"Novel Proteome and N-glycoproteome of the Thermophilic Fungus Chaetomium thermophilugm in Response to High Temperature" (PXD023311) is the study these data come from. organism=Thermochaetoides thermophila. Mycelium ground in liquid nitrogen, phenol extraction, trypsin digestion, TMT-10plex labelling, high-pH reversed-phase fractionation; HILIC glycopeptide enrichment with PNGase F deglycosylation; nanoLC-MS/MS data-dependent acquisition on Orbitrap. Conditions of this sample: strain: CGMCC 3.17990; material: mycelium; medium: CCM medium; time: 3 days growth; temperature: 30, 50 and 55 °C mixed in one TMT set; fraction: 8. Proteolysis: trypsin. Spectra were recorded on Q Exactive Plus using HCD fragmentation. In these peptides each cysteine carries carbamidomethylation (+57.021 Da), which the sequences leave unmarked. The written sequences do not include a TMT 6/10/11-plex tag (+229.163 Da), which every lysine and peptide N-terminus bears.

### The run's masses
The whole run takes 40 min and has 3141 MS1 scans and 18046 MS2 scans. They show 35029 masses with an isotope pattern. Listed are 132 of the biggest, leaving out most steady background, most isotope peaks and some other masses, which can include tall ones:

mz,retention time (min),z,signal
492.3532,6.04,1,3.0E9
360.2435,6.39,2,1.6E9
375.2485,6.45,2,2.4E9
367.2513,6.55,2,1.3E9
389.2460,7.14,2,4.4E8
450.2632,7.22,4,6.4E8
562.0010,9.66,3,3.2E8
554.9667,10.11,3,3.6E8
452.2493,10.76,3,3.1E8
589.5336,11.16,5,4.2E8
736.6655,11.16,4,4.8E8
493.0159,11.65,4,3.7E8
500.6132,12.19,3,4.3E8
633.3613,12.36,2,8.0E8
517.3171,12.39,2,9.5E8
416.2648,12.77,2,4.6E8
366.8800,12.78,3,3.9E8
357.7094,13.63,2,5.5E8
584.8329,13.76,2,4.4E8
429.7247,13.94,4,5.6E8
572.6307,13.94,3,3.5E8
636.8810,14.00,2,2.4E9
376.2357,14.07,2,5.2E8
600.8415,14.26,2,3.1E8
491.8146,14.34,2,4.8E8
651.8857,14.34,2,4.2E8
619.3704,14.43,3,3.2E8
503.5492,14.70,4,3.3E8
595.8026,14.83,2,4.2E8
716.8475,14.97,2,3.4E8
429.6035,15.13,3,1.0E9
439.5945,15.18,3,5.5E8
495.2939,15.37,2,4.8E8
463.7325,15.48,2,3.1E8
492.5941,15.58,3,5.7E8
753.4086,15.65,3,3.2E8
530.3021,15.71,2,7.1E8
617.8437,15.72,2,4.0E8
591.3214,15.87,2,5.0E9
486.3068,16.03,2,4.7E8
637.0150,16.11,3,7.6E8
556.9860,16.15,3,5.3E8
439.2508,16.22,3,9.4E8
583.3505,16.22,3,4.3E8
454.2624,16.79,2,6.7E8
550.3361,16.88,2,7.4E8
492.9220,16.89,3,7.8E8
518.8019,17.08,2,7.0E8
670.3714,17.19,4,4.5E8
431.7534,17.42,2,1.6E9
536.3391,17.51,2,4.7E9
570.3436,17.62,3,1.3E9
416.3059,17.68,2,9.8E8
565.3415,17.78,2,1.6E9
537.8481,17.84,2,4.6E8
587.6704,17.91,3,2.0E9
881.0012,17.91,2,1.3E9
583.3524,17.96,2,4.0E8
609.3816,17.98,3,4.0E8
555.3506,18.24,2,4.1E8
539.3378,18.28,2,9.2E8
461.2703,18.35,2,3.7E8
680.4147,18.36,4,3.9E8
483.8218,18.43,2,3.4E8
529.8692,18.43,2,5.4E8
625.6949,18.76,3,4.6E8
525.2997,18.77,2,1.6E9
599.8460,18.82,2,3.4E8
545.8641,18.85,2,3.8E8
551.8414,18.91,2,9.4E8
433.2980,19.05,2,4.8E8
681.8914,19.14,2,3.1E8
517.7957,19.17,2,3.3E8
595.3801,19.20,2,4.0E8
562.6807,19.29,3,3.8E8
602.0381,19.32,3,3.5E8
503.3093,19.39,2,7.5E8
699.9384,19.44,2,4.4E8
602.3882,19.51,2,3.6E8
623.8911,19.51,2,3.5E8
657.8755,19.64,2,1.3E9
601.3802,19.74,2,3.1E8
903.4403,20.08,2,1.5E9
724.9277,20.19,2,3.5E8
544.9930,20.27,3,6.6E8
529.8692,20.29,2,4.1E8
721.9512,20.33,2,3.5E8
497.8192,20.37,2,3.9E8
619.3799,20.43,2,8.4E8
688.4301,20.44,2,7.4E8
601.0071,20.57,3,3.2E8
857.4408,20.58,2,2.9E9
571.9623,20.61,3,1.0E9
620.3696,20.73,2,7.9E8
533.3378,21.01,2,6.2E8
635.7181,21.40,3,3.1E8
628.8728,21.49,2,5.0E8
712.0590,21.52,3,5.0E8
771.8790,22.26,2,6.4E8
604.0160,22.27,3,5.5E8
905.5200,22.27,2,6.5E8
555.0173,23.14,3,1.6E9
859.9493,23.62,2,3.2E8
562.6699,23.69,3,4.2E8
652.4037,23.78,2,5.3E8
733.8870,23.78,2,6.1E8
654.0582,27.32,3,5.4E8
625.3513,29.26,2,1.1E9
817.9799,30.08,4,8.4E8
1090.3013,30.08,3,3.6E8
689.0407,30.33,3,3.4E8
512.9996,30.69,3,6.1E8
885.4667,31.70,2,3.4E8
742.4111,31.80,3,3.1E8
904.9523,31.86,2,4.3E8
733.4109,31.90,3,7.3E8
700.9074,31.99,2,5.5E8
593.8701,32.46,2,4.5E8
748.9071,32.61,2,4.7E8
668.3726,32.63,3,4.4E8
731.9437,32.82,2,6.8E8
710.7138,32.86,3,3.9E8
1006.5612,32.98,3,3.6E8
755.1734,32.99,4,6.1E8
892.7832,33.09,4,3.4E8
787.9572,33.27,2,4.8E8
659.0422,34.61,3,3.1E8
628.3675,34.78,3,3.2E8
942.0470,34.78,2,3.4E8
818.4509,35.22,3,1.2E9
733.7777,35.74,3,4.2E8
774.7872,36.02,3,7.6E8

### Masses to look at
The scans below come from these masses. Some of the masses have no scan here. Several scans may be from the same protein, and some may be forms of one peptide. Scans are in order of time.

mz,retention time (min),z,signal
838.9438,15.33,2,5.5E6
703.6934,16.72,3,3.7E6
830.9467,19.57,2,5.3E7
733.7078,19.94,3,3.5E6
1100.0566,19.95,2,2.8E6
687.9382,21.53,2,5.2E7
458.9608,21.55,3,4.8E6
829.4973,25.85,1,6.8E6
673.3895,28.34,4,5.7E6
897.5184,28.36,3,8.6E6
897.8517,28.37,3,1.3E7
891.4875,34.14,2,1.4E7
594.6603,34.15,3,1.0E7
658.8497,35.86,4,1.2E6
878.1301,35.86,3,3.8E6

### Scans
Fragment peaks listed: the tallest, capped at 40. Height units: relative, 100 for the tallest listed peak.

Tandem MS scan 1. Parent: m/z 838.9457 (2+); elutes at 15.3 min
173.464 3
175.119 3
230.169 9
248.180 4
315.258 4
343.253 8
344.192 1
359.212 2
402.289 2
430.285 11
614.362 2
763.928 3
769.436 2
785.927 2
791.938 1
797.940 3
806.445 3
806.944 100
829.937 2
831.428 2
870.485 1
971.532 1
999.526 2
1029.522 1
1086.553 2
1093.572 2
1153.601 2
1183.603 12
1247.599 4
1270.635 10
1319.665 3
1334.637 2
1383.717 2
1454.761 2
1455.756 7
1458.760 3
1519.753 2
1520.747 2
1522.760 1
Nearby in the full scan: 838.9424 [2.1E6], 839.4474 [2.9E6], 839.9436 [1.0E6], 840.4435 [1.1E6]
Interpretation: LSPGGGATEM[Oxidation]AVSVR (very likely)
Peak labels: [(175.119, "y1"), (1247.599, "y13"), (1334.637, "y14"), (343.253, "b1"), (430.285, "b2"), (769.436, "b7"), (870.485, "b8"), (999.526, "b9"), (344.192, "y3-NH3"), (614.362, "y6-CH4SO"), (1029.522, "y11-CH4SO"), (1086.553, "y12-CH4SO"), (1183.603, "y13-CH4SO"), (1270.635, "y14-CH4SO"), (1153.601, "b11-CH4SO"), (315.258, "a1"), (402.289, "a2"), (971.532, "a9"), (806.944, "prec-CH4SO++"), (829.937, "prec-H2O++"), (230.169, "intact tag")]

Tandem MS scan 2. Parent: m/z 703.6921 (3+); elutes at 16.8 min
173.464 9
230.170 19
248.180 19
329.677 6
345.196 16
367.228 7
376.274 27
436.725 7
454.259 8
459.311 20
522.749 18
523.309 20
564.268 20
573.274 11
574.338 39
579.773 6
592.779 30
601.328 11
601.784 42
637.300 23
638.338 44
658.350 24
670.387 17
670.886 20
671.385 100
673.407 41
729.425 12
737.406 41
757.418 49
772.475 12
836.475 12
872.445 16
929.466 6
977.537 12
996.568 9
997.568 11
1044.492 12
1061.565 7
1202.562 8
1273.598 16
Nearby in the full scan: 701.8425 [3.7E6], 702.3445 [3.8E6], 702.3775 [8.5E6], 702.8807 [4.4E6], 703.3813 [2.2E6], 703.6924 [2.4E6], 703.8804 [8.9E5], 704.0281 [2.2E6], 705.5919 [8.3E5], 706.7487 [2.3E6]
Interpretation: HSFGVN[Deamidated]GDTGAVVDM[Oxidation]K (near certain)
Peak labels: [(376.274, "y1"), (523.309, "y2"), (638.338, "y3"), (737.406, "y4"), (836.475, "y5"), (367.228, "b1"), (454.259, "b2"), (601.328, "b3"), (658.350, "b4"), (329.677, "b4++"), (757.418, "b5"), (872.445, "b6"), (436.725, "b6++"), (929.466, "b7"), (1044.492, "b8"), (522.749, "b8++"), (573.274, "b9++"), (1202.562, "b10"), (601.784, "b10++"), (1273.598, "b11"), (637.300, "b11++"), (459.311, "y2-CH4SO"), (574.338, "y3-CH4SO"), (673.407, "y4-CH4SO"), (772.475, "y5-CH4SO"), (564.268, "b9-H2O++"), (592.779, "b10-H2O++"), (729.425, "a5"), (230.170, "intact tag")]

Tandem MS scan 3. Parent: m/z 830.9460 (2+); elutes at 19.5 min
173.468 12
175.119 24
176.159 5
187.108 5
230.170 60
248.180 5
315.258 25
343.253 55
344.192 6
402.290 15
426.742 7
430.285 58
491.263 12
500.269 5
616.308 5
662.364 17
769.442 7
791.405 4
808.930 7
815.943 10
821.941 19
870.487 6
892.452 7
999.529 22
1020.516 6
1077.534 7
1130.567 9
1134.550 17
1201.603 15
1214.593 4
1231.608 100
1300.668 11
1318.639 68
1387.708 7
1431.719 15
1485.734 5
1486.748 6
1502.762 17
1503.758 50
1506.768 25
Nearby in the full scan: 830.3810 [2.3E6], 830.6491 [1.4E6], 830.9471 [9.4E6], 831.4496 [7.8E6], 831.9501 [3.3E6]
Against scan 1, this peptide measures about 16.00 Da lighter. The peaks in common include that scan's b1, b2, b7, b8, b9 and y1. Shifted by that mass: scan 1's y13 to 1231.608, y14 to 1318.639.
Interpretation: LSPGGGATEMAVSVR (near certain)
Peak labels: [(175.119, "y1"), (662.364, "y6"), (791.405, "y7"), (892.452, "y8"), (1020.516, "y10"), (1077.534, "y11"), (1134.550, "y12"), (1231.608, "y13"), (616.308, "y13++"), (1318.639, "y14"), (343.253, "b1"), (430.285, "b2"), (769.442, "b7"), (870.487, "b8"), (999.529, "b9"), (1130.567, "b10"), (1201.603, "b11"), (1300.668, "b12"), (1387.708, "b13"), (344.192, "y3-NH3"), (315.258, "a1"), (402.290, "a2"), (821.941, "prec-H2O++"), (187.108, "int(VS)"), (230.170, "intact tag")]

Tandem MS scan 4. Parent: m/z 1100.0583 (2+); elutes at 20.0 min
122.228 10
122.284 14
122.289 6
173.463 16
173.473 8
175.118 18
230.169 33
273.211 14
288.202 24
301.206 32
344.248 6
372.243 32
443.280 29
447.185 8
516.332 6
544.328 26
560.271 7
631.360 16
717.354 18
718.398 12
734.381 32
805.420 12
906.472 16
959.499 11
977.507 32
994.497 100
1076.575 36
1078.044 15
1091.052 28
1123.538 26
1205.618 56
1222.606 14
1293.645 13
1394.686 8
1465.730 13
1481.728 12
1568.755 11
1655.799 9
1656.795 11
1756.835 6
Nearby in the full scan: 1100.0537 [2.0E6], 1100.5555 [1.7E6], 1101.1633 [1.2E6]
Interpretation: AAATSSSTAVEPYPGYELR (near certain)
Peak labels: [(175.118, "y1"), (288.202, "y2"), (734.381, "y6"), (994.497, "y8"), (1123.538, "y9"), (1222.606, "y10"), (1293.645, "y11"), (1394.686, "y12"), (1481.728, "y13"), (1568.755, "y14"), (1655.799, "y15"), (1756.835, "y16"), (301.206, "b1"), (372.243, "b2"), (443.280, "b3"), (544.328, "b4"), (631.360, "b5"), (718.398, "b6"), (805.420, "b7"), (906.472, "b8"), (977.507, "b9"), (1076.575, "b10"), (1205.618, "b11"), (1465.730, "b13"), (717.354, "y6-NH3"), (959.499, "b9-H2O"), (273.211, "a1"), (344.248, "a2"), (516.332, "a4"), (1091.052, "prec-H2O++"), (447.185, "int(PGYE)"), (560.271, "int(PGYEL)"), (230.169, "intact tag"), (1656.795, "y15 isotope")]

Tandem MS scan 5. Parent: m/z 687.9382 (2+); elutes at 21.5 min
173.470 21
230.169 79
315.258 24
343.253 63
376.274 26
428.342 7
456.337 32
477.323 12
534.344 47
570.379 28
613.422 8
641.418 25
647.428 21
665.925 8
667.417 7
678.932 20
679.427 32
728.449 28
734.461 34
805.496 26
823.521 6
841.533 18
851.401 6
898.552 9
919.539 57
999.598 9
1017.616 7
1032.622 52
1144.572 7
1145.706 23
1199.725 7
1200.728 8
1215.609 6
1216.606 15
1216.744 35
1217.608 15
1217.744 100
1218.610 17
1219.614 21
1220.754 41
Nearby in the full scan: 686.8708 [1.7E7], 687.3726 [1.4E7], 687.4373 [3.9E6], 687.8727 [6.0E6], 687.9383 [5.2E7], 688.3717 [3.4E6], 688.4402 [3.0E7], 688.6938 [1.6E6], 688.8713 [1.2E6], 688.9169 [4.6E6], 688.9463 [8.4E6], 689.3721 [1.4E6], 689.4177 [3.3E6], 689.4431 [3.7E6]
Interpretation: LINASIGTK (near certain)
Peak labels: [(376.274, "y1"), (477.323, "y2"), (534.344, "y3"), (647.428, "y4"), (734.461, "y5"), (805.496, "y6"), (919.539, "y7"), (1032.622, "y8"), (343.253, "b1"), (456.337, "b2"), (570.379, "b3"), (641.418, "b4"), (728.449, "b5"), (841.533, "b6"), (898.552, "b7"), (999.598, "b8"), (823.521, "b6-H2O"), (315.258, "a1"), (428.342, "a2"), (613.422, "a4"), (678.932, "prec-H2O++"), (679.427, "prec-NH3++"), (230.169, "intact tag")]

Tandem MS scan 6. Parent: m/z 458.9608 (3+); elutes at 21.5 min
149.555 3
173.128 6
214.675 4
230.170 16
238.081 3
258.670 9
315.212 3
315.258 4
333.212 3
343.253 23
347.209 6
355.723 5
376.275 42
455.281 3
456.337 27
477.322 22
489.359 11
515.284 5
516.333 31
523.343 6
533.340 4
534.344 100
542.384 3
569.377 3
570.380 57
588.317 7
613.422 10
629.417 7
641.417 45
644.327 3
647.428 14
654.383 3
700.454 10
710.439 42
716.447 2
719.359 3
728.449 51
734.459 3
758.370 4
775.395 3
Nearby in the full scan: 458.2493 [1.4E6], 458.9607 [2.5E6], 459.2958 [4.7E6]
The same neutral mass as scan 5, at another charge and at about the same time. The peaks in common include scan 5's b3, b4, b5, y1, y2, y3, y4 and y5.
Interpretation: LINASIGTK (near certain)
Peak labels: [(376.275, "y1"), (477.322, "y2"), (534.344, "y3"), (647.428, "y4"), (734.459, "y5"), (343.253, "b1"), (456.337, "b2"), (570.380, "b3"), (641.417, "b4"), (728.449, "b5"), (516.333, "y3-H2O"), (258.670, "y3-H2O++"), (629.417, "y4-H2O"), (315.212, "y4-H2O++"), (716.447, "y5-H2O"), (710.439, "b5-H2O"), (315.258, "a1"), (542.384, "a3"), (613.422, "a4"), (700.454, "a5"), (230.170, "intact tag")]

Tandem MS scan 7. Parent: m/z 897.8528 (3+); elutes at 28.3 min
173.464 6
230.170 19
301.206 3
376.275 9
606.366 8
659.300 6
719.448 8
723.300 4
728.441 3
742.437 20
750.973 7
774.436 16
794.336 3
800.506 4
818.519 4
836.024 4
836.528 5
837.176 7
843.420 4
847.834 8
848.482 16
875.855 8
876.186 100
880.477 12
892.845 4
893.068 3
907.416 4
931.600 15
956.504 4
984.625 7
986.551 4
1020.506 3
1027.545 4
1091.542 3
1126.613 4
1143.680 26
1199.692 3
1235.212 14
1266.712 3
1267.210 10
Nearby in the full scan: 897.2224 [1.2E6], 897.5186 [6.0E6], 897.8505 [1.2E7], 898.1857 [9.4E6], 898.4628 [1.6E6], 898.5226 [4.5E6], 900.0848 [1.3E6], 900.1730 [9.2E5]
Interpretation: AM[Oxidation]CDAILAVKPDLVITEK isolated at M+1 (near certain)
Peak labels: [(376.275, "y1"), (606.366, "y3"), (719.448, "y4"), (818.519, "y5"), (931.600, "y6"), (1143.680, "y8"), (750.973, "y9++"), (800.506, "y10++"), (836.024, "y11++"), (984.625, "y14++"), (301.206, "b1"), (723.300, "b4"), (794.336, "b5"), (907.416, "b6"), (1020.506, "b7"), (1091.542, "b8"), (774.436, "b10++"), (880.477, "b12++"), (986.551, "b14++"), (659.300, "b4-CH4SO"), (843.420, "b6-CH4SO"), (956.504, "b7-CH4SO"), (1027.545, "b8-CH4SO"), (1126.613, "b9-CH4SO"), (876.186, "prec-CH4SO+++"), (230.170, "intact tag"), (836.528, "y11++ isotope")]

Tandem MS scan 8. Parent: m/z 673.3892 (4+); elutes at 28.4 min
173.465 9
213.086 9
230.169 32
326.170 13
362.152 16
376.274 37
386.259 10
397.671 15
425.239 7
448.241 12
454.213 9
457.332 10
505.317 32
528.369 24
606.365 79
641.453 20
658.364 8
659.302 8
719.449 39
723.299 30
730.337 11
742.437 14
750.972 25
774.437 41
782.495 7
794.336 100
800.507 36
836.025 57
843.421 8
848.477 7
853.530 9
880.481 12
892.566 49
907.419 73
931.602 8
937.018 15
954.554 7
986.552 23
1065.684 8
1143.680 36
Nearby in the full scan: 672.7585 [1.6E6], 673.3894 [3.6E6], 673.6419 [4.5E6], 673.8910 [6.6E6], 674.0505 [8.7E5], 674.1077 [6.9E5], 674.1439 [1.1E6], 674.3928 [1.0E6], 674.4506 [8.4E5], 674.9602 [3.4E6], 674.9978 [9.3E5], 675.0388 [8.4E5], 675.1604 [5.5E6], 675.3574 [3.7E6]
Interpretation: AM[Oxidation]CDAILAVKPDLVITEK (near certain)
Peak labels: [(376.274, "y1"), (505.317, "y2"), (606.365, "y3"), (719.449, "y4"), (931.602, "y6"), (1143.680, "y8"), (750.972, "y9++"), (800.507, "y10++"), (836.025, "y11++"), (892.566, "y12++"), (448.241, "b2"), (723.299, "b4"), (794.336, "b5"), (907.419, "b6"), (774.437, "b10++"), (880.481, "b12++"), (937.018, "b13++"), (986.552, "b14++"), (659.302, "b4-CH4SO"), (730.337, "b5-CH4SO"), (843.421, "b6-CH4SO"), (213.086, "int(PD)"), (326.170, "int(PDL)"), (425.239, "int(PDLV)"), (457.332, "int(VK)"), (528.369, "int(AVK)"), (641.453, "int(LAVK)"), (230.169, "intact tag")]

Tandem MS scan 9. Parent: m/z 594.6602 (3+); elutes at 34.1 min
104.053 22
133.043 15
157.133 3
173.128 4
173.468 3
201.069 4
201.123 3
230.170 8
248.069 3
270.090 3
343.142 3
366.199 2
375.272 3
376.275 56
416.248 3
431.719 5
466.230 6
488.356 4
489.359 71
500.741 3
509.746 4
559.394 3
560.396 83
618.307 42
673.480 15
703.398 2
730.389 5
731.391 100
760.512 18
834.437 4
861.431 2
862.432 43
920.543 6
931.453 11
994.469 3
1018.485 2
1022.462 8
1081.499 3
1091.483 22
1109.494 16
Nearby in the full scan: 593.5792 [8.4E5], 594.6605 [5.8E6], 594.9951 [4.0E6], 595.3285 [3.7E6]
Interpretation: WSDLMCSLALK (near certain)
Peak labels: [(376.275, "y1"), (489.359, "y2"), (560.396, "y3"), (673.480, "y4"), (760.512, "y5"), (920.543, "y6"), (416.248, "b1"), (618.307, "b3"), (731.391, "b4"), (862.432, "b5"), (1022.462, "b6"), (1109.494, "b7"), (1091.483, "b7-H2O"), (703.398, "a4"), (834.437, "a5"), (994.469, "a6"), (1081.499, "a7"), (173.128, "int(SL-CO)"), (201.123, "int(SL)"), (248.069, "int(CS)"), (104.053, "Imm-M"), (133.043, "Imm-C(cam)"), (230.170, "intact tag")]

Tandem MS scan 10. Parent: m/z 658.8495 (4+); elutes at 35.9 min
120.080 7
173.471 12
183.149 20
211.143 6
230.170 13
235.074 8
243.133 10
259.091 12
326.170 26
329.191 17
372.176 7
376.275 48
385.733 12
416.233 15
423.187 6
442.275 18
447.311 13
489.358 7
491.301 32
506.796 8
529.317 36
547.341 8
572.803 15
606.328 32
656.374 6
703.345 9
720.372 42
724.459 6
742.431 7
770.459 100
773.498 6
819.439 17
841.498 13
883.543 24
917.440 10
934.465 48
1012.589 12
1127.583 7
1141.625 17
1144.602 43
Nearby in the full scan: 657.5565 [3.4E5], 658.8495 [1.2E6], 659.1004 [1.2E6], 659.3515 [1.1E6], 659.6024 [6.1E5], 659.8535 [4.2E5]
Interpretation: DALQIIEEISM[Oxidation]PIDVNDDK (near certain)
Peak labels: [(376.275, "y1"), (491.301, "y2"), (606.328, "y3"), (720.372, "y4"), (819.439, "y5"), (934.465, "y6"), (1144.602, "y8"), (572.803, "y8++"), (416.233, "b2"), (529.317, "b3"), (770.459, "b5"), (883.543, "b6"), (1012.589, "b7"), (1141.625, "b8"), (703.345, "y4-NH3"), (917.440, "y6-NH3"), (1127.583, "y8-NH3"), (183.149, "int(PI-CO)"), (211.143, "int(PI)"), (235.074, "int(SM[Oxidation])"), (243.133, "int(IE)"), (259.091, "int(EE)"), (326.170, "int(PID)"), (372.176, "int(IEE)"), (230.170, "intact tag")]

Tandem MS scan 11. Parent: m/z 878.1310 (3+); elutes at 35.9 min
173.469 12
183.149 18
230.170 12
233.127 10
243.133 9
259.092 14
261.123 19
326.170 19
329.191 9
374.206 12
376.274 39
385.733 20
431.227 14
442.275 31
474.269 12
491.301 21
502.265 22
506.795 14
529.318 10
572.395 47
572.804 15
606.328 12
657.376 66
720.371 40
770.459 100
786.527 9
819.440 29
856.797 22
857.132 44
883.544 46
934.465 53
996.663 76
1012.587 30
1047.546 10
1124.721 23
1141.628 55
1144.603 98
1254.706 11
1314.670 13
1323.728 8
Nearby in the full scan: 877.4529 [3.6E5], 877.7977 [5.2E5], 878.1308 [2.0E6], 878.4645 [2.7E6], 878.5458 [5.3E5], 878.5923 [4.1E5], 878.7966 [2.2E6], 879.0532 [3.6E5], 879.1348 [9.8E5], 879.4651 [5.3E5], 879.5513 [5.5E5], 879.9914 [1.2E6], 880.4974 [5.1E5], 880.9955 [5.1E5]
Same neutral mass as scan 10, in a different charge state and at about the same time. The peaks in common include scan 10's y1, y2, y3, y4, y5, y6, y8 and y8++.
Interpretation: DALQIIEEISM[Oxidation]PIDVNDDK (near certain)
Peak labels: [(376.274, "y1"), (491.301, "y2"), (606.328, "y3"), (720.371, "y4"), (819.440, "y5"), (934.465, "y6"), (1047.546, "y7"), (1144.603, "y8"), (572.804, "y8++"), (529.318, "b3"), (657.376, "b4"), (770.459, "b5"), (883.544, "b6"), (1012.587, "b7"), (1141.628, "b8"), (1254.706, "b9"), (1314.670, "y10-CH4SO"), (1323.728, "b10-H2O"), (856.797, "prec-CH4SO+++"), (243.133, "int(IE)"), (259.092, "int(EE)"), (326.170, "int(PID)"), (230.170, "intact tag"), (857.132, "prec-CH4SO+++ isotope")]

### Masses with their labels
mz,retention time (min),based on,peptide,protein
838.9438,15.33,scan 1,LSPGGGATEM[Oxidation]AVSVR,T-complex protein 1 subunit gamma (G0RZC0)
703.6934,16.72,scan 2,HSFGVN[Deamidated]GDTGAVVDM[Oxidation]K,T-complex protein 1 subunit gamma (G0RZC0)
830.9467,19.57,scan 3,LSPGGGATEMAVSVR,T-complex protein 1 subunit gamma (G0RZC0)
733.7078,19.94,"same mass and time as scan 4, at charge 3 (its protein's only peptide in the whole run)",AAATSSSTAVEPYPGYELR,NADH-ubiquinone oxidoreductase-like protein (G0S9I6) (rests on one peptide)
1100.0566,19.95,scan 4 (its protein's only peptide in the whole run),AAATSSSTAVEPYPGYELR,NADH-ubiquinone oxidoreductase-like protein (G0S9I6) (rests on one peptide)
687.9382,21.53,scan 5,LINASIGTK,T-complex protein 1 subunit gamma (G0RZC0)
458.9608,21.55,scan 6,LINASIGTK,T-complex protein 1 subunit gamma (G0RZC0)
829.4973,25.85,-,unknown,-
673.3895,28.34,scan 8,AM[Oxidation]CDAILAVKPDLVITEK,T-complex protein 1 subunit gamma (G0RZC0)
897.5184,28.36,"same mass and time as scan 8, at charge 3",AM[Oxidation]CDAILAVKPDLVITEK,T-complex protein 1 subunit gamma (G0RZC0)
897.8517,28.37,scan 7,AM[Oxidation]CDAILAVKPDLVITEK isolated at M+1,T-complex protein 1 subunit gamma (G0RZC0)
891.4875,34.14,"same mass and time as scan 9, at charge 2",WSDLMCSLALK,T-complex protein 1 subunit gamma (G0RZC0)
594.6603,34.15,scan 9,WSDLMCSLALK,T-complex protein 1 subunit gamma (G0RZC0)
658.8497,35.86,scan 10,DALQIIEEISM[Oxidation]PIDVNDDK,T-complex protein 1 subunit gamma (G0RZC0)
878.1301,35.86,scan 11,DALQIIEEISM[Oxidation]PIDVNDDK,T-complex protein 1 subunit gamma (G0RZC0)

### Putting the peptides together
- Scans 1, 2, 3, 5, 6, 7, 8, 9, 10 and 11: 6 peptides of T-complex protein 1 subunit gamma (CTHT_0002430, G0RZC0, Chaetomium thermophilum). These scans cover residues 154-172, 177-185, 190-200, 299-316, 429-443 and 497-512 of its 562 residues.